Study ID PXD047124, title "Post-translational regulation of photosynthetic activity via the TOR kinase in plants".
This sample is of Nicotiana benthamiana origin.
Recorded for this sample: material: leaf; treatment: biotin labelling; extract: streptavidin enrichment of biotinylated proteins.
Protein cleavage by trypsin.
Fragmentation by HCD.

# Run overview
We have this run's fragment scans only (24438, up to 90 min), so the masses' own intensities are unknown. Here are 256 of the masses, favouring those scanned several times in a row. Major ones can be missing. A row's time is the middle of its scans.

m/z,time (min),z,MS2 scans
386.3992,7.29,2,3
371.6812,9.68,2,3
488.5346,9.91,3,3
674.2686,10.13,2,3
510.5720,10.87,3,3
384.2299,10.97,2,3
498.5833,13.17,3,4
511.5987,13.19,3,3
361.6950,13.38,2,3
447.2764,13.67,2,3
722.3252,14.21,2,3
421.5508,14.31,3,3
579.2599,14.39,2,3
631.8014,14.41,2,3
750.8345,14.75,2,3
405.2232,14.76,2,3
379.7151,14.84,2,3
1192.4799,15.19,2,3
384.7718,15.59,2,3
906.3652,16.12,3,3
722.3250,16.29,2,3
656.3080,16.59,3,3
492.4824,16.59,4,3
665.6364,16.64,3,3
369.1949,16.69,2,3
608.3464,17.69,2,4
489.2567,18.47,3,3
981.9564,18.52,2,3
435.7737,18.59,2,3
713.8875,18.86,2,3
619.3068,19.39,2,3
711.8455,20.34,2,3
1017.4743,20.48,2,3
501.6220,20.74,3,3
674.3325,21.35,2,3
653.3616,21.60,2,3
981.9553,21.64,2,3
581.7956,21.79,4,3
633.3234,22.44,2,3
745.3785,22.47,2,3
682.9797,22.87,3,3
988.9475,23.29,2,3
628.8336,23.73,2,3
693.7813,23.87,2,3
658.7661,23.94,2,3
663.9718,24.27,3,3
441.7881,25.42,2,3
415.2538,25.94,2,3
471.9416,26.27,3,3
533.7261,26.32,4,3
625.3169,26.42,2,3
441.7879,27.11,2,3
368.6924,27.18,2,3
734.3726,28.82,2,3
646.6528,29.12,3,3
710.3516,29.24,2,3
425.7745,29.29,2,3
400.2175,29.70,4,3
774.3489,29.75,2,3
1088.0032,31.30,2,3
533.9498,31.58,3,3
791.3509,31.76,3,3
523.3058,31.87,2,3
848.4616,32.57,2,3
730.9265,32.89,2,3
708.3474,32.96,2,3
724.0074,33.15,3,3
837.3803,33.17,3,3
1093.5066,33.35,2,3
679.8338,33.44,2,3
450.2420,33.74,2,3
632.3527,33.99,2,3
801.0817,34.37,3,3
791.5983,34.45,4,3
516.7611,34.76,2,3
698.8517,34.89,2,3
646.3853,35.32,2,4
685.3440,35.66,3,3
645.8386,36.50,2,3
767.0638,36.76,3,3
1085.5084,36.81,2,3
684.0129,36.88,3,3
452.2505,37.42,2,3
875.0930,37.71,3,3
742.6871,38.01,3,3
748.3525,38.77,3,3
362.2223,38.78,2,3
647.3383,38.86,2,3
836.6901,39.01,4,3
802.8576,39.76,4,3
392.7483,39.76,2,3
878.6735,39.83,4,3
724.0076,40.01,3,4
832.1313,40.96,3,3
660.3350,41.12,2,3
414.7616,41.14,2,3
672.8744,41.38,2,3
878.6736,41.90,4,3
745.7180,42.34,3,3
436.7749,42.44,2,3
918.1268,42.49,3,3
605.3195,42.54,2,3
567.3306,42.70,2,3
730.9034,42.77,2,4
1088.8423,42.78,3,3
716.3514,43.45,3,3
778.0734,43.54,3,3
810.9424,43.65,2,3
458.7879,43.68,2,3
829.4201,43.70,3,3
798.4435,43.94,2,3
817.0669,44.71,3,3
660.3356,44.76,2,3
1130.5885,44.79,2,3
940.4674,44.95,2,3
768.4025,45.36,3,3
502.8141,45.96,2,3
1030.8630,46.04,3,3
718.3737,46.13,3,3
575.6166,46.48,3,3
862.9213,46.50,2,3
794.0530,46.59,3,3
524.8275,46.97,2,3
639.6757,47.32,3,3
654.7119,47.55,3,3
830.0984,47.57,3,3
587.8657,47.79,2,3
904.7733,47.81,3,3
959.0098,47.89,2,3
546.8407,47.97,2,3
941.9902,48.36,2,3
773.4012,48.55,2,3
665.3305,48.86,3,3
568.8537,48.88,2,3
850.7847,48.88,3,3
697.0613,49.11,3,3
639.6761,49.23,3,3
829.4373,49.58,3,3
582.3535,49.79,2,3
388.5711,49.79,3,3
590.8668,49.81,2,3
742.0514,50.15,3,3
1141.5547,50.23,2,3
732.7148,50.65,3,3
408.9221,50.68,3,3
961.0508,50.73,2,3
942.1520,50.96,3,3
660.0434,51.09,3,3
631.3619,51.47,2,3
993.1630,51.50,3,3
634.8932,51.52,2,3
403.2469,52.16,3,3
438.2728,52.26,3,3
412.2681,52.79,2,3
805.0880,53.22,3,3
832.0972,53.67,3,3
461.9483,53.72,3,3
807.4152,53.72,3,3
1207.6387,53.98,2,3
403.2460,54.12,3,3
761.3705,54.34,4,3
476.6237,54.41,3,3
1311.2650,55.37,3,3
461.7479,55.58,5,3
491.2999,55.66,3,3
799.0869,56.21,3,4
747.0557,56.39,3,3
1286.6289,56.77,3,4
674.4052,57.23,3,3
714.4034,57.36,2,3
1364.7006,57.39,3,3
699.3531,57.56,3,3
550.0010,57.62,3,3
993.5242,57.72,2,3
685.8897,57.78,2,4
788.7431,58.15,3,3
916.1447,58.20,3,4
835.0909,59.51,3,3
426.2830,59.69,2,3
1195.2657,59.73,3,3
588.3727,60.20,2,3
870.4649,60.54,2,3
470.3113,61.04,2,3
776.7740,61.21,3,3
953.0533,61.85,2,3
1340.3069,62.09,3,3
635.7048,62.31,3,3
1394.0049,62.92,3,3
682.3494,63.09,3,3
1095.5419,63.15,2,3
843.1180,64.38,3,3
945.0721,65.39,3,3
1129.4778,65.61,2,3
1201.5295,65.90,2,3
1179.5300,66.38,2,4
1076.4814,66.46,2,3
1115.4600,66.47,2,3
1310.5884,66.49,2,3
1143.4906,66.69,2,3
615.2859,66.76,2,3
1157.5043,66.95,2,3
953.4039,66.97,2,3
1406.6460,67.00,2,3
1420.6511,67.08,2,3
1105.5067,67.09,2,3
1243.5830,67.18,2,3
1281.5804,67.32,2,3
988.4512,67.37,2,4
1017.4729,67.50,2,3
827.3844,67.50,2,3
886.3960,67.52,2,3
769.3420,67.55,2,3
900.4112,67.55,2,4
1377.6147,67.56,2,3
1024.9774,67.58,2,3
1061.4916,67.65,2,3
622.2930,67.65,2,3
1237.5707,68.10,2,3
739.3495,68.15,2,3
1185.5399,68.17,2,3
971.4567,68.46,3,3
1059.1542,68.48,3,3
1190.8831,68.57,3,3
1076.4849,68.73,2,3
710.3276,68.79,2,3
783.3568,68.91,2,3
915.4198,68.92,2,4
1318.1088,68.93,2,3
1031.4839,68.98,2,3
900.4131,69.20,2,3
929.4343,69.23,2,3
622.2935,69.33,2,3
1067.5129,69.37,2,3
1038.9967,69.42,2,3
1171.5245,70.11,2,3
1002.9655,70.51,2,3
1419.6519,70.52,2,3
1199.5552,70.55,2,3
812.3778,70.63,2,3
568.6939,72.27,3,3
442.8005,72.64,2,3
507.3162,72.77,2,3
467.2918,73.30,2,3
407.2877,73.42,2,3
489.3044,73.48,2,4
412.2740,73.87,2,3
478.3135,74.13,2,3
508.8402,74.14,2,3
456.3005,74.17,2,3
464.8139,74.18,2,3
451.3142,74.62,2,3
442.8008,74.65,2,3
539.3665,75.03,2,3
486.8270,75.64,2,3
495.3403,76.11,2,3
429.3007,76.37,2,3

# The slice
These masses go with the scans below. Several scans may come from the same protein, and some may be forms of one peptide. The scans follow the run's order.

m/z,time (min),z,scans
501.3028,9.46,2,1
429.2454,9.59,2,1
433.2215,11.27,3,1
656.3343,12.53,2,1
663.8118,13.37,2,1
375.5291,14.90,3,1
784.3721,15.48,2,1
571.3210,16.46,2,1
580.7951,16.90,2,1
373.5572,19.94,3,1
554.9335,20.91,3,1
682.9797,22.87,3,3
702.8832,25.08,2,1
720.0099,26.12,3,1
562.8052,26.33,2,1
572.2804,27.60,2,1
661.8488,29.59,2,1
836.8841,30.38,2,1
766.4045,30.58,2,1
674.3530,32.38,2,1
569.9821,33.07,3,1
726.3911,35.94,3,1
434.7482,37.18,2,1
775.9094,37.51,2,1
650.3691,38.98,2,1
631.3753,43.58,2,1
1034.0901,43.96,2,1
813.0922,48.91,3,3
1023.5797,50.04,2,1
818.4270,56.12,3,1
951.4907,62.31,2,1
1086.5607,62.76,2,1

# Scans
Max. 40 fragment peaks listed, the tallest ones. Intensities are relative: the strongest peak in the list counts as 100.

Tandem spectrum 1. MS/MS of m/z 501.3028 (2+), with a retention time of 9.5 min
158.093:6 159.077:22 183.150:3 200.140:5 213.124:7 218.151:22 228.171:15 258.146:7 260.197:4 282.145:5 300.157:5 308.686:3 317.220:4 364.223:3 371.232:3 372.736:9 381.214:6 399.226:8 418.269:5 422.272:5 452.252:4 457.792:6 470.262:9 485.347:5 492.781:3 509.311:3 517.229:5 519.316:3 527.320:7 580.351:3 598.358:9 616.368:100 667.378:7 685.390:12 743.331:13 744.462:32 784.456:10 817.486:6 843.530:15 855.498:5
Match: SAVKPTTVAK (99%)
Protein: Protein EARLY-RESPONSIVE TO DEHYDRATION 7, chloroplastic (LOC107800737, A0A1S4ASB4, Nicotiana tabacum)
Peaks accounted for: b2+ = 159.077, y2-H2O+ = 200.140, y2+ = 218.151, internal VK = 228.171, b3+ = 258.146, internal PTT-H2O = 282.145, internal PTT = 300.157, y6++ = 308.686, y3+ = 317.220, y7-NH3++ = 364.223, y7++ = 372.736, internal PTTV = 399.226, y4+ = 418.269, y8++ = 422.272, y9++ = 457.792, internal PTTVA = 470.262, y5+ = 519.316, y6-H2O+ = 598.358, y6+ = 616.368, b7-H2O+ = 667.378, b7+ = 685.390, y7+ = 744.462, b8+ = 784.456, y8+ = 843.530, b9+ = 855.498

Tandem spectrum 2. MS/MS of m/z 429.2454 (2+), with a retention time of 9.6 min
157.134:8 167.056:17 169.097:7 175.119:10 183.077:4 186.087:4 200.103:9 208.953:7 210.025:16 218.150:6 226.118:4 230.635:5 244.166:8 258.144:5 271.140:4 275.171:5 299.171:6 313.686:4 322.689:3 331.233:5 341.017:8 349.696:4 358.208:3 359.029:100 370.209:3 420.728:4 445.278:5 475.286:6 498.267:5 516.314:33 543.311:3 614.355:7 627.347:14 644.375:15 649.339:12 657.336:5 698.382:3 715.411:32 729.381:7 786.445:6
Match: AAAQANLAK (99%)
Protein: Protein EARLY-RESPONSIVE TO DEHYDRATION 7, chloroplastic (LOC107800737, A0A1S4ASB4, Nicotiana tabacum)
Peaks accounted for: y2+ = 218.150, internal AAQ = 271.140, internal ANL = 299.171, y6++ = 322.689, y3+ = 331.233, y7-NH3++ = 349.696, y7++ = 358.208, internal ANLA = 370.209, precursor-NH3++ = 420.728, y4+ = 445.278, y5+ = 516.314, y6-NH3+ = 627.347, y6+ = 644.375, y7-NH3+ = 698.382, y7+ = 715.411, y8+ = 786.445

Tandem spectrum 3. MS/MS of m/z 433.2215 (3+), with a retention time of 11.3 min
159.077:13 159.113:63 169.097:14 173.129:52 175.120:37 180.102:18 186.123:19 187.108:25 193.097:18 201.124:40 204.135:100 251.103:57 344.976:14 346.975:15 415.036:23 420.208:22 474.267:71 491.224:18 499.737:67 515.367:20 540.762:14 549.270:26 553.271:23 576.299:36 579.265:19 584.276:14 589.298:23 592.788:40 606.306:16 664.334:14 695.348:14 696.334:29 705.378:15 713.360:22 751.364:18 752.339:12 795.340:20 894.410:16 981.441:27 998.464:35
Match: LSVGNNHGVTDGK (99%)
Protein: Pollen-specific leucine-rich repeat extensin-like protein 2 (LOC104230891, A0A1U7X6K0, Nicotiana sylvestris)
Peaks accounted for: a2+ = 173.129, y2-H2O+ = 186.123, y2-NH3+ = 187.108, b2+ = 201.124, y2+ = 204.135, y4+ = 420.208, y10-NH3++ = 491.224, y10++ = 499.737, y11-NH3++ = 540.762, y11++ = 549.270, y6+ = 576.299, y12-NH3++ = 584.276, y12++ = 592.788, y7-H2O+ = 695.348, y7-NH3+ = 696.334, y7+ = 713.360, y10-NH3+ = 981.441, y10+ = 998.464

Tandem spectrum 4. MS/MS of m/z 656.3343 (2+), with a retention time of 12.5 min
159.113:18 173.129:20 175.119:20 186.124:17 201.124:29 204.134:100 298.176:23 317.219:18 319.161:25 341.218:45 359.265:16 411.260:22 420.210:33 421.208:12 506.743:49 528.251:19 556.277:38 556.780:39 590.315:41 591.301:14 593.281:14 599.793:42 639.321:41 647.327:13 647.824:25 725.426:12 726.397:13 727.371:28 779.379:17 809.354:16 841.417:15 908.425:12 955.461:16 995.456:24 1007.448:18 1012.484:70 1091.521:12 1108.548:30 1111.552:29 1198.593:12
Match: no reliable match

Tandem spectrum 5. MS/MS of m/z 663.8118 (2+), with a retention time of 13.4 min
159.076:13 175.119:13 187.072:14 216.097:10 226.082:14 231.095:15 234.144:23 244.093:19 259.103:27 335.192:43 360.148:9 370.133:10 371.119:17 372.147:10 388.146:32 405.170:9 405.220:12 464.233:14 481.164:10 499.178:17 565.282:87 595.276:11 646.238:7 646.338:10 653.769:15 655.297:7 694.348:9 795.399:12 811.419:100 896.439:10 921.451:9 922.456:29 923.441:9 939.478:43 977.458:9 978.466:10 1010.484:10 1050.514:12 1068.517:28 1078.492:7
Match: SGNEQFVTETSK (99%)
Protein: Dolichyl-diphosphooligosaccharide--protein glycosyltransferase 48 kDa subunit (LOC104248945, A0A1U7YNN8, Nicotiana sylvestris)
Peaks accounted for: internal NE-CO = 216.097, internal NE-H2O = 226.082, internal TE = 231.095, y2+ = 234.144, internal NE = 244.093, b3+ = 259.103, y3+ = 335.192, a4+ = 360.148, b4-H2O+ = 370.133, b4-NH3+ = 371.119, b4+ = 388.146, y4+ = 464.233, b5-NH3+ = 499.178, y5+ = 565.282, y6-H2O+ = 646.338, precursor-NH3++ = 655.297, y7+ = 811.419, y8-NH3+ = 922.456, y8+ = 939.478, y9-H2O+ = 1050.514, y9+ = 1068.517

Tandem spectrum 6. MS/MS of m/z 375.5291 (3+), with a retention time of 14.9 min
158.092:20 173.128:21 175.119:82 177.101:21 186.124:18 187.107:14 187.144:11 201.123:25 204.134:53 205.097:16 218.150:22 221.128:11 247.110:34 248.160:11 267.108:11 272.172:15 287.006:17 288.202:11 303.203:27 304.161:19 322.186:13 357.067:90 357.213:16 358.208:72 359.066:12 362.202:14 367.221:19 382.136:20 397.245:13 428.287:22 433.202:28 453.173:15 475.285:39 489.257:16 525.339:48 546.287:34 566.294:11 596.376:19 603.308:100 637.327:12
Match: FDEHAPPLAK (99%)
Protein: REF/SRPP-like protein At1g67360 (LOC104242141, A0A1U7XTS9, Nicotiana sylvestris)
Peaks accounted for: y2-NH3+ = 201.123, y2+ = 218.150, y7++ = 367.221, y4+ = 428.287, y9++ = 489.257, y5+ = 525.339, y6+ = 596.376

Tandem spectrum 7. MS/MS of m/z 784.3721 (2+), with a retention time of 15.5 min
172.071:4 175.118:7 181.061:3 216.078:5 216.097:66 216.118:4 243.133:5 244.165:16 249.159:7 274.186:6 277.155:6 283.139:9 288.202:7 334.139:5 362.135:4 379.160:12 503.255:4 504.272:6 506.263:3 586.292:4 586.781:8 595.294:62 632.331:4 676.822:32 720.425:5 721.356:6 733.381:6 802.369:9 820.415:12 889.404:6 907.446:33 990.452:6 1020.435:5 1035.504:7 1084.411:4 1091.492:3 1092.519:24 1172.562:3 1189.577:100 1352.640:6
Match: TNYPGQSSTQSELR (99%)
Protein: AAA-ATPase At3g50940 (LOC107777233, A0A1S3YKD5, Nicotiana tabacum)
Peaks accounted for: y1+ = 175.118, b2+ = 216.097, internal EL = 243.133, internal PGQ = 283.139, y2+ = 288.202, b3-NH3+ = 362.135, b3+ = 379.160, y4+ = 504.272, y11-H2O++ = 586.292, y11-NH3++ = 586.781, y11++ = 595.294, y5+ = 632.331, y12++ = 676.822, y6+ = 733.381, y7+ = 820.415, y8+ = 907.446, y9+ = 1035.504, y10+ = 1092.519, y11+ = 1189.577, y12+ = 1352.640

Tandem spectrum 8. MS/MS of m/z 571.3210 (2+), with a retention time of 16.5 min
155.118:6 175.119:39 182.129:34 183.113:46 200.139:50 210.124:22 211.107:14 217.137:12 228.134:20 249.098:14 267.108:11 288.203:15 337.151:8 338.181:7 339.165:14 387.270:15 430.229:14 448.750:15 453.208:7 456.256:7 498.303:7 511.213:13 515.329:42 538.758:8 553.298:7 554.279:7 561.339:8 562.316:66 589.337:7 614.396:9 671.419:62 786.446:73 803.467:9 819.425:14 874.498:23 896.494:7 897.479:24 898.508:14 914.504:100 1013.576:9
Match: QVQDGVQVIR (99%)
Protein: Pollen-specific leucine-rich repeat extensin-like protein 2 (LOC104230891, A0A1U7X6K0, Nicotiana sylvestris)
Peaks accounted for: y1+ = 175.119, a2+ = 200.139, b2-H2O+ = 210.124, b2-NH3+ = 211.107, b2+ = 228.134, y2+ = 288.203, b3-H2O+ = 338.181, b3-NH3+ = 339.165, y3+ = 387.270, y8-H2O++ = 448.750, b4-H2O+ = 453.208, y4-NH3+ = 498.303, b5-NH3+ = 511.213, y4+ = 515.329, precursor-H2O++ = 562.316, y5+ = 614.396, y6+ = 671.419, y7+ = 786.446, y8-H2O+ = 896.494, y8-NH3+ = 897.479, y8+ = 914.504, y9+ = 1013.576

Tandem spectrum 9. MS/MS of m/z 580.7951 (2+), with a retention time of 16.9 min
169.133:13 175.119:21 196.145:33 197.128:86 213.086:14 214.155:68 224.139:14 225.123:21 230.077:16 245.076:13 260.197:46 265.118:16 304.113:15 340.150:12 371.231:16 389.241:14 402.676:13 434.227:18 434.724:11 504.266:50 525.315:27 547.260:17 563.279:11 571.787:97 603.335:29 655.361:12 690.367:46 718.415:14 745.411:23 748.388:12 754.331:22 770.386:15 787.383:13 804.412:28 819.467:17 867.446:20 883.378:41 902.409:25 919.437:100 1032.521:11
Match: QIDNSVDELK (99%)
Protein: Pollen-specific leucine-rich repeat extensin-like protein 2 (LOC104230891, A0A1U7X6K0, Nicotiana sylvestris)
Peaks accounted for: a2+ = 214.155, b2-H2O+ = 224.139, b2-NH3+ = 225.123, internal DN = 230.077, internal DE = 245.076, y2+ = 260.197, b3-NH3+ = 340.150, y3-H2O+ = 371.231, y3+ = 389.241, y4+ = 504.266, precursor-H2O++ = 571.787, y5+ = 603.335, y6+ = 690.367, b7-H2O+ = 754.331, y7-NH3+ = 787.383, y7+ = 804.412, b8-H2O+ = 883.378, y8-NH3+ = 902.409, y8+ = 919.437, y9+ = 1032.521

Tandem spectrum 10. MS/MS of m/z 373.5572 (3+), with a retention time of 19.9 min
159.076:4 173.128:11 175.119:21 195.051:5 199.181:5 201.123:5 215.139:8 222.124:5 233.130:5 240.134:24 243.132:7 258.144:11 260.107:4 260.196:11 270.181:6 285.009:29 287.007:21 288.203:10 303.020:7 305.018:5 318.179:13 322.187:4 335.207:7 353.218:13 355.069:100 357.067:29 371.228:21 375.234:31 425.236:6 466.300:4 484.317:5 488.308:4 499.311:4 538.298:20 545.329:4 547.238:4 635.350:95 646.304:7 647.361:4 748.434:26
Match: IEKLPYSIR (99%)
Protein: Aconitate hydratase (LOC107759563, A0A1S3WZQ8, Nicotiana tabacum)
Peaks accounted for: internal SI-CO = 173.128, y1+ = 175.119, internal SI = 201.123, a2+ = 215.139, internal EK-H2O = 240.134, b2+ = 243.132, internal EK = 258.144, y2+ = 288.203, y5++ = 318.179, b3-H2O+ = 353.218, b3+ = 371.228, y3+ = 375.234, b4-H2O+ = 466.300, b4+ = 484.317, y4+ = 538.298, y5+ = 635.350, y6+ = 748.434

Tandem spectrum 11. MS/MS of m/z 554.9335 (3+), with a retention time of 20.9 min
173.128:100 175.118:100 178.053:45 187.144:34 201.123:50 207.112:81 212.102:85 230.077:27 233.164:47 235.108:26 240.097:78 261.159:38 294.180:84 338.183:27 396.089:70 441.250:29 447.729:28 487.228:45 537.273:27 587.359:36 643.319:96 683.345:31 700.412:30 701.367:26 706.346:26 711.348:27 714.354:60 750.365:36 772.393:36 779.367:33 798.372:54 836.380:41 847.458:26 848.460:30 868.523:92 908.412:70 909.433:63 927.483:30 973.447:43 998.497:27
Match: YADNLLHAM[Oxidation]EGVSAR (90%)
Protein: Pollen-specific leucine-rich repeat extensin-like protein 2 (LOC104230891, A0A1U7X6K0, Nicotiana sylvestris)
Peaks accounted for: y1+ = 175.118, a2+ = 207.112, b2+ = 235.108, y9++ = 487.228, y14++ = 750.365, y8-CH4SO+ = 772.393, y9+ = 973.447

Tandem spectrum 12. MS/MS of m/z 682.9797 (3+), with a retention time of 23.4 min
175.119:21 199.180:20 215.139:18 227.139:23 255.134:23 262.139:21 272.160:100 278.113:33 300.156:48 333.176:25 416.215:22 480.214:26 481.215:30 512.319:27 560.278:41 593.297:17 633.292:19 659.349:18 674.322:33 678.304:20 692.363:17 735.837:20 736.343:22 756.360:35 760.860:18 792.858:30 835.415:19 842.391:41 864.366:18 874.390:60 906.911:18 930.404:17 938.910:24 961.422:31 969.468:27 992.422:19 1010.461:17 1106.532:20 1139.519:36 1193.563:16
Match: [Carbamidomethyl]-LEYNYNSHNVYIM[Oxidation]ADK (75%); else LE[Carbamidomethyl]YNYNSHNVYIM[Oxidation]ADK (5%)
These differ only in where the modification sits.
Protein: Green fluorescent protein (gfp, W6KDG8, Nicotiana benthamiana), if the peptide is right
Peaks accounted for, taking the likeliest candidate: y2+ = 262.139, a2+ = 272.160, internal YN = 278.113, b2+ = 300.156, y3+ = 333.176, y4-CH4SO+ = 416.215, y4+ = 480.214, y5+ = 593.297, y6-CH4SO+ = 692.363, y12++ = 735.837, y12++ M+1 = 736.343, y6+ = 756.360, y13-CH4SO++ = 760.860, y13++ = 792.858, y14-CH4SO++ = 842.391, y14++ = 874.390, y15-CH4SO++ = 906.911, y15-NH3++ = 930.404, y15++ = 938.910, y8+ = 969.468, y9+ = 1106.532, y10+ = 1193.563

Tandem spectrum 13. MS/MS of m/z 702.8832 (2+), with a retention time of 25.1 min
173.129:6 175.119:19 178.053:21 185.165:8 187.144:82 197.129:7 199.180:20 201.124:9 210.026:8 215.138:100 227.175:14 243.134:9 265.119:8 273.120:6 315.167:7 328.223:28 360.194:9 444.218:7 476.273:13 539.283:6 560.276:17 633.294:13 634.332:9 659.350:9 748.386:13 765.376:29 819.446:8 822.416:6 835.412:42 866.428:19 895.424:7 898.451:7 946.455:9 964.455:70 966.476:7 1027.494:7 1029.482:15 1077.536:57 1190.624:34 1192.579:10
Match: TLLLESNSASLEK (75%)
Peaks accounted for: internal SL-CO = 173.129, a2+ = 187.144, b2-H2O+ = 197.129, internal LL-CO = 199.180, internal SL = 201.124, b2+ = 215.138, internal LL = 227.175, internal LE = 243.134, internal NSA = 273.120, b3+ = 328.223, y4+ = 476.273, y6+ = 634.332, y7+ = 748.386, y8+ = 835.412, y9-H2O+ = 946.455, y9+ = 964.455, y10+ = 1077.536, y11+ = 1190.624

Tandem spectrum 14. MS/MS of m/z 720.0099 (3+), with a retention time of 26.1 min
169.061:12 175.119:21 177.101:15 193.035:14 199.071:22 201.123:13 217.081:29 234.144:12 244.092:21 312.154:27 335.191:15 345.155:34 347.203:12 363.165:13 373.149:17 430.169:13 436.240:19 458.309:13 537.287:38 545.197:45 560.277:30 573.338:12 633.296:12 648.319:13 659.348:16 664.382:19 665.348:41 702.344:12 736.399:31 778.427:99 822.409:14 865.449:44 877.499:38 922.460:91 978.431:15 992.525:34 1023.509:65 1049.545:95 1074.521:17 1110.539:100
Match: no reliable match

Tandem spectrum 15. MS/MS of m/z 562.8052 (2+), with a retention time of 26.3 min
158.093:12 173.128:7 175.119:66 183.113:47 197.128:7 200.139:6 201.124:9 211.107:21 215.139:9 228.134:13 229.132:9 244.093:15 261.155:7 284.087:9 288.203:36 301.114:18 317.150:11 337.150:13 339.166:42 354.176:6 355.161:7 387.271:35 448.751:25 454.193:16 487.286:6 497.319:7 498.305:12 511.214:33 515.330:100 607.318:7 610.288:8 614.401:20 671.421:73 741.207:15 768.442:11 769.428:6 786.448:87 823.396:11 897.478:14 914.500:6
Relative to scan 8, this peptide measures about 17.03 Da lighter. Recurring here: that scan's y1+, y2+, y3+, y4+, y5+, y6+, y7+ and y8+. Shifted by that mass: scan 8's b2+ to 211.107.
Match: [Gln->pyro-Glu]-QVQDGVQVIR (99%)
Protein: Pollen-specific leucine-rich repeat extensin-like protein 2 (LOC104230891, A0A1U7X6K0, Nicotiana sylvestris)
Peaks accounted for: y1-NH3+ = 158.093, y1+ = 175.119, a2+ = 183.113, internal VQ-CO = 200.139, b2+ = 211.107, internal VQ = 228.134, internal QD = 244.093, y2+ = 288.203, internal QDG = 301.114, b3+ = 339.166, y3+ = 387.271, y8-H2O++ = 448.751, b4+ = 454.193, y4-H2O+ = 497.319, y4-NH3+ = 498.305, b5+ = 511.214, y4+ = 515.330, b6+ = 610.288, y5+ = 614.401, y6+ = 671.421, y7-H2O+ = 768.442, y7+ = 786.448, y8-NH3+ = 897.478, y8+ = 914.500

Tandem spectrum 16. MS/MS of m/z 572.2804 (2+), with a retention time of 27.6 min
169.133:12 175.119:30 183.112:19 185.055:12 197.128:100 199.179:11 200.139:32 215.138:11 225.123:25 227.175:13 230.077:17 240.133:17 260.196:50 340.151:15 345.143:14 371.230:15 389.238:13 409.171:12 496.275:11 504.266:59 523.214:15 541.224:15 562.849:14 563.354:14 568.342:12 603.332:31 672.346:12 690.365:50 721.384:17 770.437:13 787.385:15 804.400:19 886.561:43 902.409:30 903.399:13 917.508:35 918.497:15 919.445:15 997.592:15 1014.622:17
Relative to scan 9, this peptide measures about 17.03 Da lighter. Recurring here: scan 9's y2+, y3+, y4+, y5+, y6+ and y7+.
Match: [Gln->pyro-Glu]-QIDNSVDELK (99%)
Protein: Pollen-specific leucine-rich repeat extensin-like protein 2 (LOC104230891, A0A1U7X6K0, Nicotiana sylvestris)
Peaks accounted for: a2+ = 197.128, b2+ = 225.123, internal DN = 230.077, y2+ = 260.196, b3+ = 340.151, y3-H2O+ = 371.230, y3+ = 389.238, y4+ = 504.266, b5-H2O+ = 523.214, b5+ = 541.224, y5+ = 603.332, y6+ = 690.365, y7-NH3+ = 787.385, y7+ = 804.400, y8-NH3+ = 902.409

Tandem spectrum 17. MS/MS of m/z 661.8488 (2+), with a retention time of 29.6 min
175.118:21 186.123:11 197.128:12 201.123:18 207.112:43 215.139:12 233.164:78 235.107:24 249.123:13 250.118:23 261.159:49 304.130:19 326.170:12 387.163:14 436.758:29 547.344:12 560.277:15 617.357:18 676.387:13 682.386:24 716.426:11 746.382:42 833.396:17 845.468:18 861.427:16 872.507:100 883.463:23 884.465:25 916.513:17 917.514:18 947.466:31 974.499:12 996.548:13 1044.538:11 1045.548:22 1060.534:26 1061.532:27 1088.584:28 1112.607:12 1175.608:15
Match: FSSEPVESILSK (90%)
Protein: Uncharacterized protein (LOC107805864, A0A1S4B953, Nicotiana tabacum)
Peaks accounted for: a2+ = 207.112, b2+ = 235.107, b3-H2O+ = 304.130, internal EPV = 326.170, y8++ = 436.758, y5+ = 547.344, y6+ = 676.387, y8+ = 872.507, y10+ = 1088.584, y11+ = 1175.608

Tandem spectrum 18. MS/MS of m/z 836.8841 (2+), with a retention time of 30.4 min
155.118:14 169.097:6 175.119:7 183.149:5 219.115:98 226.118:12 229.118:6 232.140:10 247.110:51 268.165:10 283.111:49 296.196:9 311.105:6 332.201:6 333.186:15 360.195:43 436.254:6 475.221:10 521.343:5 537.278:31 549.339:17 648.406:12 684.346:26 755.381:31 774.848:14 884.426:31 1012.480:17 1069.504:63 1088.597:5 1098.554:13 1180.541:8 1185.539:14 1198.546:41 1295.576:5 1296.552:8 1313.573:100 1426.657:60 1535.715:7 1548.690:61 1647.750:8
Match: M[Oxidation]VIDEGQEAFGFTGR (99%)
Protein: Uncharacterized protein LOC104218509 (LOC104218509, A0A1U7VGW7, Nicotiana sylvestris)
Peaks accounted for: y1+ = 175.119, a2+ = 219.115, internal ID = 229.118, y2+ = 232.140, b2+ = 247.110, b3-CH4SO+ = 296.196, a3+ = 332.201, y3+ = 333.186, b3+ = 360.195, b4+ = 475.221, y5+ = 537.278, y6+ = 684.346, y7+ = 755.381, y8+ = 884.426, y9+ = 1012.480, y10+ = 1069.504, y11-H2O+ = 1180.541, y11+ = 1198.546, y12-NH3+ = 1296.552, y12+ = 1313.573, y13+ = 1426.657

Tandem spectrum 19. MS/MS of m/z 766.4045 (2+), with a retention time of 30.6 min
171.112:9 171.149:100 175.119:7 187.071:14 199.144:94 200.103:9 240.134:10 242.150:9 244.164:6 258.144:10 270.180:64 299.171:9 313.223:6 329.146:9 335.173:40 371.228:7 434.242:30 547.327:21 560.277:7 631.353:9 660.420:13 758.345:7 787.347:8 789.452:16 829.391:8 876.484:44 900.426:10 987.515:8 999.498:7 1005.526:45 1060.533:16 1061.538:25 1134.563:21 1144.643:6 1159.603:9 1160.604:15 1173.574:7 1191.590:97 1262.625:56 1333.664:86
Match: VVAAGEESELLVGMK (99%)
Protein: Translocon-associated protein subunit alpha (LOC104211024, A0A1U7V930, Nicotiana sylvestris)
Peaks accounted for: internal VA = 171.112, a2+ = 171.149, internal GE = 187.071, b2+ = 199.144, internal AAG = 200.103, internal VAA = 242.150, b3+ = 270.180, internal VAAG = 299.171, internal AAGE = 329.146, y3+ = 335.173, y4+ = 434.242, y5+ = 547.327, y7+ = 789.452, y8+ = 876.484, y9-H2O+ = 987.515, y9+ = 1005.526, y10+ = 1134.563, y11-H2O+ = 1173.574, y11+ = 1191.590, y12+ = 1262.625, y13+ = 1333.664

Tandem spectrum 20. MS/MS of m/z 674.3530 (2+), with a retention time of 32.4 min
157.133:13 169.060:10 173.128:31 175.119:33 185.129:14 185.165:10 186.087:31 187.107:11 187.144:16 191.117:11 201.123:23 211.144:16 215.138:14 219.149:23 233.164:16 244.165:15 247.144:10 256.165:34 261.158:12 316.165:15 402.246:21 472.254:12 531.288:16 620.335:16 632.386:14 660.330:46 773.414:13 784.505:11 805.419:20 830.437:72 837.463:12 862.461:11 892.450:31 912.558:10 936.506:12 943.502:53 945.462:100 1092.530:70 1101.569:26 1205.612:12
Match: AALFDGIEEGGIR (90%)
Protein: Bet1-like SNARE 1-1 isoform X1 (LOC104233115, A0A1U7XCQ7, Nicotiana sylvestris)
Peaks accounted for: internal AL-CO = 157.133, y1+ = 175.119, internal AL = 185.129, internal LF-CO = 233.164, b3+ = 256.165, internal LF = 261.158, y4+ = 402.246, y5+ = 531.288, y6+ = 660.330, y7+ = 773.414, y8+ = 830.437, y9+ = 945.462, y10+ = 1092.530, y11+ = 1205.612

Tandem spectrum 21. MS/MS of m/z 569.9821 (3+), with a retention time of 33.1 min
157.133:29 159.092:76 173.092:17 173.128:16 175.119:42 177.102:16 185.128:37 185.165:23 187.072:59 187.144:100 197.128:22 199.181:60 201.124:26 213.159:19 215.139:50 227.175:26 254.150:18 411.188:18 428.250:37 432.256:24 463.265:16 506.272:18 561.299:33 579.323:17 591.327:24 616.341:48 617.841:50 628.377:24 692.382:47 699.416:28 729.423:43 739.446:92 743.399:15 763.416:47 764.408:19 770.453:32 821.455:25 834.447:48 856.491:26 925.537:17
Match: TIISSTASIAATAM[Oxidation]VVR (90%)
Protein: AAA-ATPase At3g50940 (LOC107777233, A0A1S3YKD5, Nicotiana tabacum)
Peaks accounted for: y1+ = 175.119, a2+ = 187.144, b2-H2O+ = 197.128, b2+ = 215.139, y5+ = 591.327, y6-CH4SO+ = 628.377, y6+ = 692.382, y7-CH4SO+ = 699.416, b8-H2O+ = 743.399, y7+ = 763.416, y8-CH4SO+ = 770.453, y8+ = 834.447, b9-H2O+ = 856.491

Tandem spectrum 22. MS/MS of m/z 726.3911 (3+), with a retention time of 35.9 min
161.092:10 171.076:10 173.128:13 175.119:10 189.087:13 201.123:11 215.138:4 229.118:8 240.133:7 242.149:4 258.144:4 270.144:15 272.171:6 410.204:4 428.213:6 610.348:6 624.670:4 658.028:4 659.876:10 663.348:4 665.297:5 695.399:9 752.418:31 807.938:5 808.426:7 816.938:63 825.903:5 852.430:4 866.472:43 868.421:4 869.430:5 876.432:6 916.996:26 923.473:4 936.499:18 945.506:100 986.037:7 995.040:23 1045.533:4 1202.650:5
Match: STVGTVENAVTTVVRPVYER (99%)
Protein: REF/SRPP-like protein At1g67360 (LOC104242141, A0A1U7XTS9, Nicotiana sylvestris)
Peaks accounted for: a2+ = 161.092, b2-H2O+ = 171.076, internal TV-CO = 173.128, y1+ = 175.119, b2+ = 189.087, internal TV = 201.123, internal VE = 229.118, internal TVG-H2O = 240.133, internal TVG = 258.144, b3-H2O+ = 270.144, b5-H2O+ = 428.213, y10++ = 610.348, y11++ = 659.876, y5+ = 663.348, y12++ = 695.399, y13++ = 752.418, y14-H2O++ = 807.938, y14-NH3++ = 808.426, y14++ = 816.938, y15++ = 866.472, y16++ = 916.996, y17-H2O++ = 936.499, y17++ = 945.506, y18-H2O++ = 986.037, y18++ = 995.040, y10-NH3+ = 1202.650

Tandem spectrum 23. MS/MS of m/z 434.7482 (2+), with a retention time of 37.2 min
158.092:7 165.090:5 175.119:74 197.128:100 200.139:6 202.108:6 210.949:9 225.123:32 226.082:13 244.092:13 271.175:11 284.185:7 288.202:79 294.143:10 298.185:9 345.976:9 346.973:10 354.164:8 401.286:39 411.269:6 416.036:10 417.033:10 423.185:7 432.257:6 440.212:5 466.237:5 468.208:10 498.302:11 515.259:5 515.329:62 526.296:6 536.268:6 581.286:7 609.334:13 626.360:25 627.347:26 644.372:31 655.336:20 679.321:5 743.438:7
Match: [Gln->pyro-Glu]-QLENILR (98%)
Protein: Pollen-specific leucine-rich repeat extensin-like protein 2 (LOC104230891, A0A1U7X6K0, Nicotiana sylvestris)
Peaks accounted for: y1-NH3+ = 158.092, y1+ = 175.119, a2+ = 197.128, b2+ = 225.123, internal EN-H2O = 226.082, internal EN = 244.092, y2-NH3+ = 271.175, y2+ = 288.202, b3+ = 354.164, y3+ = 401.286, a4+ = 440.212, b4+ = 468.208, y4-NH3+ = 498.302, y4+ = 515.329, b5+ = 581.286, y5-H2O+ = 626.360, y5-NH3+ = 627.347, y5+ = 644.372

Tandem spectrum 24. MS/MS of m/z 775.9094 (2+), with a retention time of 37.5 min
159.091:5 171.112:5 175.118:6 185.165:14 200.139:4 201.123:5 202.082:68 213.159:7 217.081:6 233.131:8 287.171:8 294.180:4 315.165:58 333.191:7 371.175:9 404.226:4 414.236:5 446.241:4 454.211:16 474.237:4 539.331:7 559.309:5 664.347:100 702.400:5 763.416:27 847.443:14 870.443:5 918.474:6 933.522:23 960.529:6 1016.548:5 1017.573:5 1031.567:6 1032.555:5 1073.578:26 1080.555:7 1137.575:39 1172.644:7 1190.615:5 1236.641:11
Match: SNLVGM[Oxidation]GIVPLC[Carbamidomethyl]FK (99%)
Protein: Aconitate hydratase (LOC107759563, A0A1S3WZQ8, Nicotiana tabacum)
Peaks accounted for: internal GI = 171.112, internal LV-CO = 185.165, b2+ = 202.082, internal LV = 213.159, a3+ = 287.171, y2+ = 294.180, b3+ = 315.165, internal PLC[Carbamidomethyl] = 371.175, b4+ = 414.236, y3+ = 454.211, y5+ = 664.347, y6+ = 763.416, b9-NH3+ = 870.443, y8+ = 933.522, y10-CH4SO+ = 1073.578, y9+ = 1080.555, y10+ = 1137.575, y11-CH4SO+ = 1172.644, y11+ = 1236.641

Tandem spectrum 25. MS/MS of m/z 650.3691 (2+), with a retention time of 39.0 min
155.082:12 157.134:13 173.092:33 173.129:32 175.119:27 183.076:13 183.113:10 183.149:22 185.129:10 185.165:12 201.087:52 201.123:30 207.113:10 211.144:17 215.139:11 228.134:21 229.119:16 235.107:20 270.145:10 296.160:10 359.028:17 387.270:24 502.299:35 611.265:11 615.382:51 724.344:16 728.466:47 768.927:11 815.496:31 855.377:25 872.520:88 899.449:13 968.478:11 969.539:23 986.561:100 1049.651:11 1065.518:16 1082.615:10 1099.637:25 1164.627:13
Match: EALNGSILDVLR (50%); else EALNGSLLDVLR (50%)
The sequence fits with Ile and with Leu.
Protein: Organic cation/carnitine transporter 4-like (LOC104210265, A0A1U7V6S2, Nicotiana sylvestris)
Peaks accounted for, taking the likeliest candidate: internal AL-CO = 157.134, a2+ = 173.092, internal SI-CO = 173.129, y1+ = 175.119, b2-H2O+ = 183.076, internal SI-H2O = 183.113, internal AL = 185.129, b2+ = 201.087, internal SI = 201.123, internal LN = 228.134, internal LD = 229.119, b3-H2O+ = 296.160, y3+ = 387.270, y4+ = 502.299, y5+ = 615.382, y6+ = 728.466, y7+ = 815.496, y8+ = 872.520, y9-NH3+ = 969.539, y9+ = 986.561, y10-NH3+ = 1082.615, y10+ = 1099.637

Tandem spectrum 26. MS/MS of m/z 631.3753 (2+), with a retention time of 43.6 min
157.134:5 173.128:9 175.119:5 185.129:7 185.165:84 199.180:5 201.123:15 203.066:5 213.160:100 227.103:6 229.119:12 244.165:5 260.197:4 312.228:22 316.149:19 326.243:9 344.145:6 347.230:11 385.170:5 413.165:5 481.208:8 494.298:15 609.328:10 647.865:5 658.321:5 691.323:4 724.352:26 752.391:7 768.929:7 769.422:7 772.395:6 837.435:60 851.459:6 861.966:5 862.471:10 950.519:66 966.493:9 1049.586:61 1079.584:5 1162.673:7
Match: VLVLLDDFSIK (99%)
Protein: Dolichyl-diphosphooligosaccharide--protein glycosyltransferase 48 kDa subunit (LOC104248945, A0A1U7YNN8, Nicotiana sylvestris)
Peaks accounted for: internal SI-CO = 173.128, a2+ = 185.165, internal SI = 201.123, b2+ = 213.160, internal LD = 229.119, y2+ = 260.197, b3+ = 312.228, internal LVL = 326.243, internal LDD = 344.145, y3+ = 347.230, y4+ = 494.298, y5+ = 609.328, y6+ = 724.352, y7+ = 837.435, y8+ = 950.519, y9+ = 1049.586, y10+ = 1162.673

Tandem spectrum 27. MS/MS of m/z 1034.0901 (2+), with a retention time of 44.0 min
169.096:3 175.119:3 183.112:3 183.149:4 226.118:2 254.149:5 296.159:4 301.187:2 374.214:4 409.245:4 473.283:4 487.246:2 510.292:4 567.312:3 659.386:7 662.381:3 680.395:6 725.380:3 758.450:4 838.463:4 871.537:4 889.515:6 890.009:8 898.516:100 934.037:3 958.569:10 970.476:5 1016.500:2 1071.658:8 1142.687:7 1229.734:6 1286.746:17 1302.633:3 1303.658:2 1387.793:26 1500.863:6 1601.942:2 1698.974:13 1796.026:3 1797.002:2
Match: LSAPPTLTGSAISLVSVVQAR (99%)
Protein: Dolichyl-diphosphooligosaccharide--protein glycosyltransferase 48 kDa subunit (LOC104248945, A0A1U7YNN8, Nicotiana sylvestris)
Peaks accounted for: internal AP = 169.096, y1+ = 175.119, b2-H2O+ = 183.112, b3-H2O+ = 254.149, internal PPT = 296.159, y3+ = 374.214, internal PPTL = 409.245, y4+ = 473.283, internal PPTLT = 510.292, b6+ = 567.312, y6+ = 659.386, b7-H2O+ = 662.381, b7+ = 680.395, y7+ = 758.450, b9+ = 838.463, y8+ = 871.537, y18-H2O++ = 889.515, y18-NH3++ = 890.009, y18++ = 898.516, y19++ = 934.037, y9+ = 958.569, y10+ = 1071.658, y11+ = 1142.687, y12+ = 1229.734, y13+ = 1286.746, y14+ = 1387.793, y15+ = 1500.863, y16+ = 1601.942, y17+ = 1698.974, y18+ = 1796.026

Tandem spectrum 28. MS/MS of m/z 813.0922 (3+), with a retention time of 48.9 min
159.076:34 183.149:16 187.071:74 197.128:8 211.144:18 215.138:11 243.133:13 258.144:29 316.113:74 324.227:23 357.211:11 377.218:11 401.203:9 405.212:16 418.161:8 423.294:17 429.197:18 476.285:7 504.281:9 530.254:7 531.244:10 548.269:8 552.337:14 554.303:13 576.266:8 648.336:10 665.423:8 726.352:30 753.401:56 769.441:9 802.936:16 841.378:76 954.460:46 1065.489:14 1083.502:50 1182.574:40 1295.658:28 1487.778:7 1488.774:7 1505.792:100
Match: GEELFTGVVPILVELDGDVNGHK (99%)
Protein: Green fluorescent protein (gfp, W6KDG8, Nicotiana benthamiana)
Peaks accounted for: a2+ = 159.076, internal PI-CO = 183.149, b2+ = 187.071, internal VP = 197.128, internal PI = 211.144, internal EL-CO = 215.138, internal EL = 243.133, internal TGV = 258.144, b3+ = 316.113, internal PIL = 324.227, internal TGVV = 357.211, a4+ = 401.203, internal FTGV = 405.212, internal VPIL = 423.294, b4+ = 429.197, a5+ = 548.269, internal PILVE = 552.337, y5+ = 554.303, b5+ = 576.266, y12++ = 648.336, internal PILVEL = 665.423, y7+ = 726.352, y14++ = 753.401, y15++ = 802.936, y8+ = 841.378, y9+ = 954.460, y10-H2O+ = 1065.489, y10+ = 1083.502, y11+ = 1182.574, y12+ = 1295.658, y14-H2O+ = 1487.778, y14-NH3+ = 1488.774, y14+ = 1505.792

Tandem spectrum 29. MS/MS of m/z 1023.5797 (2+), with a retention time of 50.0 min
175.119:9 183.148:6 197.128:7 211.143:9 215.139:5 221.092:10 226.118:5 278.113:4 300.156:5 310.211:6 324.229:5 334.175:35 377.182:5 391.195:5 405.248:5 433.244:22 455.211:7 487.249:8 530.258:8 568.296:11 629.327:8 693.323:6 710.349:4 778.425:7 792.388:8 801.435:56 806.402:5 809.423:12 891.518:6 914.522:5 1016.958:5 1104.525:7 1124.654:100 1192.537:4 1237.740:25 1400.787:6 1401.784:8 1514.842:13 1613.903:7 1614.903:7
Match: GYIVVNYIPLIPVEEISK (99%)
Protein: REF/SRPP-like protein At1g67360 (LOC104242141, A0A1U7XTS9, Nicotiana sylvestris)
Peaks accounted for: internal IP-CO = 183.148, internal PV = 197.128, internal IP = 211.143, b2+ = 221.092, internal NY = 278.113, internal IPV = 310.211, internal IPL = 324.229, b3+ = 334.175, internal VNY = 377.182, internal NYI = 391.195, a4+ = 405.248, b4+ = 433.244, internal PVEE = 455.211, internal PVEEI = 568.296, b6-NH3+ = 629.327, b7-NH3+ = 792.388, y7+ = 801.435, b7+ = 809.423, y8+ = 914.522, y10+ = 1124.654, y11+ = 1237.740, y13+ = 1514.842, y14+ = 1613.903, y14+ M+1 = 1614.903

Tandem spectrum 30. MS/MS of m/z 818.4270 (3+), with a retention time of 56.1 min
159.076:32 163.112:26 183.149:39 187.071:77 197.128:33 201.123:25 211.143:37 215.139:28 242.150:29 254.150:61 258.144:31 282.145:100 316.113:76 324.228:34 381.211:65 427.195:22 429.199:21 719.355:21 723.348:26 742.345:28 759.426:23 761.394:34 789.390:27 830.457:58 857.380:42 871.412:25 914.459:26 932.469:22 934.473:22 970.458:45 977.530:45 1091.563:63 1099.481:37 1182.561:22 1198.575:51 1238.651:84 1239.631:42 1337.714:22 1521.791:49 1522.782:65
Match: GEELFTGVVPILVELDGDVNGH[Oxidation]K (35%)
Protein: Green fluorescent protein (gfp, W6KDG8, Nicotiana benthamiana), if the peptide is right
Peaks accounted for: a2+ = 159.076, b2+ = 187.071, internal TGV = 258.144, b3+ = 316.113, internal PIL = 324.228, b4+ = 429.199, y7+ = 742.345, y14++ = 761.394, y8+ = 857.380, b9-H2O+ = 914.459, b9+ = 932.469, y9+ = 970.458, y10+ = 1099.481, y11+ = 1198.575, y14+ = 1521.791, y14+ M+1 = 1522.782

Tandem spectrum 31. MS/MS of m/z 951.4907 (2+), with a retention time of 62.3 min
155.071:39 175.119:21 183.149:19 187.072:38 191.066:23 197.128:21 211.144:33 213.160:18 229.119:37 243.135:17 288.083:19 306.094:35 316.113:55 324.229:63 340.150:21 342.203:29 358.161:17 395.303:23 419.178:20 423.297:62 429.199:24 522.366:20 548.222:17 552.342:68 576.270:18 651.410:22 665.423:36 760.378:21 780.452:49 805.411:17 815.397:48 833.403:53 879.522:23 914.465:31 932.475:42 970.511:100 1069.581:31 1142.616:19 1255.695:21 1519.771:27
Against scan 28, this peptide measures about 535.29 Da lighter. The peaks in common include scan 28's b2+, b3+, b4+ and b5+. Moved by the same mass: scan 28's y7+ to 191.066 (y2+ here), y8+ to 306.094 (y3+ here), y9+ to 419.178 (y4+ here), y10+ to 548.222 (y5+ here), y12+ to 760.378 (y7+ here).
Match: GEELFTGVVPILVELDGD (99%)
Protein: Green fluorescent protein (gfp, W6KDG8, Nicotiana benthamiana)
Peaks accounted for: internal PI-CO = 183.149, b2+ = 187.072, y2+ = 191.066, internal VP = 197.128, internal PI = 211.144, internal LV = 213.160, internal VE = 229.119, internal EL = 243.135, y3-H2O+ = 288.083, y3+ = 306.094, b3+ = 316.113, internal PIL = 324.229, internal ELD-H2O = 340.150, internal LVE = 342.203, internal ELD = 358.161, y4+ = 419.178, internal VPIL = 423.297, b4+ = 429.199, y5+ = 548.222, internal PILVE = 552.342, b5+ = 576.270, internal PILVEL = 665.423, y7+ = 760.378, a8+ = 805.411, b8-H2O+ = 815.397, b8+ = 833.403, b9-H2O+ = 914.465, b9+ = 932.475, y9+ = 970.511, y10+ = 1069.581, b11+ = 1142.616, b12+ = 1255.695

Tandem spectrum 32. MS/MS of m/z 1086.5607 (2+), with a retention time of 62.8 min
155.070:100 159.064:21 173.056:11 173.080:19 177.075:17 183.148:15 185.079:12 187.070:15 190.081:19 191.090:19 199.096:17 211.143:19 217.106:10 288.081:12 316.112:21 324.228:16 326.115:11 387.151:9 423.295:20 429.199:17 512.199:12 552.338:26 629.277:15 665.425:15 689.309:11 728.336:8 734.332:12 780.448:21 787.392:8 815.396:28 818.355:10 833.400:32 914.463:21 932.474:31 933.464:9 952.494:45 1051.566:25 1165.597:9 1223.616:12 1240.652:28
Compared with scan 28, this peptide measures about 265.15 Da lighter. The peaks in common include scan 28's b2+, b3+ and b4+. Moved by the same mass: that scan's y9+ to 689.309 (y7+ here), y10+ to 818.355 (y8+ here), y14+ to 1240.652 (y12+ here).
Match: GEELFTGVVPILVELDGDVNG (90%)
Protein: Green fluorescent protein (gfp, W6KDG8, Nicotiana benthamiana)
Peaks accounted for: y2-NH3+ = 173.056, b2+ = 187.070, y2+ = 190.081, internal DGD = 288.081, b3+ = 316.112, internal PIL = 324.228, y4-NH3+ = 387.151, internal VPIL = 423.295, b4+ = 429.199, internal PILVE = 552.338, internal PILVEL = 665.425, y7+ = 689.309, b7+ = 734.332, b8-H2O+ = 815.396, y8+ = 818.355, b8+ = 833.400, b9-H2O+ = 914.463, b9+ = 932.474, y12-NH3+ = 1223.616, y12+ = 1240.652

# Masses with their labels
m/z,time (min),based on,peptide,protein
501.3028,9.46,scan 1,SAVKPTTVAK,"Protein EARLY-RESPONSIVE TO DEHYDRATION 7, chloroplastic (A0A1S4ASB4)"
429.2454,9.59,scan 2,AAAQANLAK,"Protein EARLY-RESPONSIVE TO DEHYDRATION 7, chloroplastic (A0A1S4ASB4)"
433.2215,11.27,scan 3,LSVGNNHGVTDGK,Pollen-specific leucine-rich repeat extensin-like protein 2 (A0A1U7X6K0)
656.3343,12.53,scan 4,no label,-
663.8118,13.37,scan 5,SGNEQFVTETSK,Dolichyl-diphosphooligosaccharide--protein glycosyltransferase 48 kDa subunit (A0A1U7YNN8)
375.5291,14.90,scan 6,FDEHAPPLAK,REF/SRPP-like protein At1g67360 (A0A1U7XTS9)
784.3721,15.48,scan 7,TNYPGQSSTQSELR,AAA-ATPase At3g50940 (A0A1S3YKD5)
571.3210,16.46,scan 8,QVQDGVQVIR,Pollen-specific leucine-rich repeat extensin-like protein 2 (A0A1U7X6K0)
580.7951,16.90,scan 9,QIDNSVDELK,Pollen-specific leucine-rich repeat extensin-like protein 2 (A0A1U7X6K0)
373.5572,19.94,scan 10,IEKLPYSIR,Aconitate hydratase (A0A1S3WZQ8)
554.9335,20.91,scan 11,YADNLLHAM[Oxidation]EGVSAR,Pollen-specific leucine-rich repeat extensin-like protein 2 (A0A1U7X6K0)
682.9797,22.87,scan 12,[Carbamidomethyl]-LEYNYNSHNVYIM[Oxidation]ADK (uncertain),"gfp, if the peptide is right"
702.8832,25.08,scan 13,TLLLESNSASLEK (uncertain),-
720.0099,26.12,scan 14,no label,-
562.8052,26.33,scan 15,[Gln->pyro-Glu]-QVQDGVQVIR,Pollen-specific leucine-rich repeat extensin-like protein 2 (A0A1U7X6K0)
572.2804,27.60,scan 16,[Gln->pyro-Glu]-QIDNSVDELK,Pollen-specific leucine-rich repeat extensin-like protein 2 (A0A1U7X6K0)
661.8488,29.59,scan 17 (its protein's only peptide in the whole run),FSSEPVESILSK,Uncharacterized protein (A0A1S4B953) (rests on one peptide)
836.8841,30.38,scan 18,M[Oxidation]VIDEGQEAFGFTGR,Uncharacterized protein LOC104218509 (A0A1U7VGW7)
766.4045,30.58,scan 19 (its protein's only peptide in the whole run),VVAAGEESELLVGMK,Translocon-associated protein subunit alpha (A0A1U7V930) (rests on one peptide)
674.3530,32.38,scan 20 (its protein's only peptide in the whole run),AALFDGIEEGGIR,Bet1-like SNARE 1-1 isoform X1 (A0A1U7XCQ7) (rests on one peptide)
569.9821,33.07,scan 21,TIISSTASIAATAM[Oxidation]VVR,AAA-ATPase At3g50940 (A0A1S3YKD5)
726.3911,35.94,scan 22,STVGTVENAVTTVVRPVYER,REF/SRPP-like protein At1g67360 (A0A1U7XTS9)
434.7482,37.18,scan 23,[Gln->pyro-Glu]-QLENILR,Pollen-specific leucine-rich repeat extensin-like protein 2 (A0A1U7X6K0)
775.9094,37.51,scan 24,SNLVGM[Oxidation]GIVPLC[Carbamidomethyl]FK,Aconitate hydratase (A0A1S3WZQ8)
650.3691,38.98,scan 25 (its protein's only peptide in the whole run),EALNGSILDVLR (I or L uncertain),Organic cation/carnitine transporter 4-like (A0A1U7V6S2) (rests on one peptide)
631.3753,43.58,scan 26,VLVLLDDFSIK,Dolichyl-diphosphooligosaccharide--protein glycosyltransferase 48 kDa subunit (A0A1U7YNN8)
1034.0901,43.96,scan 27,LSAPPTLTGSAISLVSVVQAR,Dolichyl-diphosphooligosaccharide--protein glycosyltransferase 48 kDa subunit (A0A1U7YNN8)
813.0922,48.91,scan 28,GEELFTGVVPILVELDGDVNGHK,gfp
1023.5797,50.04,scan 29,GYIVVNYIPLIPVEEISK,REF/SRPP-like protein At1g67360 (A0A1U7XTS9)
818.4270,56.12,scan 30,GEELFTGVVPILVELDGDVNGH[Oxidation]K (only a guess),"gfp, if the peptide is right"
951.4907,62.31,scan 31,GEELFTGVVPILVELDGD,gfp
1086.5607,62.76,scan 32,GEELFTGVVPILVELDGDVNG,gfp

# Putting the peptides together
- Scans 1 and 2: 2 peptides of Protein EARLY-RESPONSIVE TO DEHYDRATION 7, chloroplastic (LOC107800737, A0A1S4ASB4, Nicotiana tabacum). These scans cover residues 417-435 of its 441 residues.
- Scans 3, 8, 9, 11, 15, 16 and 23: 5 peptides of Pollen-specific leucine-rich repeat extensin-like protein 2 (LOC104230891, A0A1U7X6K0, Nicotiana sylvestris). These scans cover residues 123-137, 147-169 and 172-188 of its 545 residues.
- Scans 5, 26 and 27: 3 peptides of Dolichyl-diphosphooligosaccharide--protein glycosyltransferase 48 kDa subunit (LOC104248945, A0A1U7YNN8, Nicotiana sylvestris). These scans cover residues 34-44, 218-238 and 273-284 of its 438 residues.
- Scans 6, 22 and 29: 3 peptides of REF/SRPP-like protein At1g67360 (LOC104242141, A0A1U7XTS9, Nicotiana sylvestris). These scans cover residues 48-67, 90-99 and 189-206 of its 230 residues.
- Scans 7 and 21: 2 peptides of AAA-ATPase At3g50940 (LOC107777233, A0A1S3YKD5, Nicotiana tabacum). These scans cover residues 16-32 and 140-153 of its 502 residues.
- Scans 10 and 24: 2 peptides of Aconitate hydratase (LOC107759563, A0A1S3WZQ8, Nicotiana tabacum). These scans cover residues 135-143 and 910-923 of its 997 residues.
- Scans 28, 31 and 32: 3 peptides of Green fluorescent protein (gfp, W6KDG8, Nicotiana benthamiana). These scans cover residues 4-26 of its 238 residues. Scans 12 and 30 may belong here too.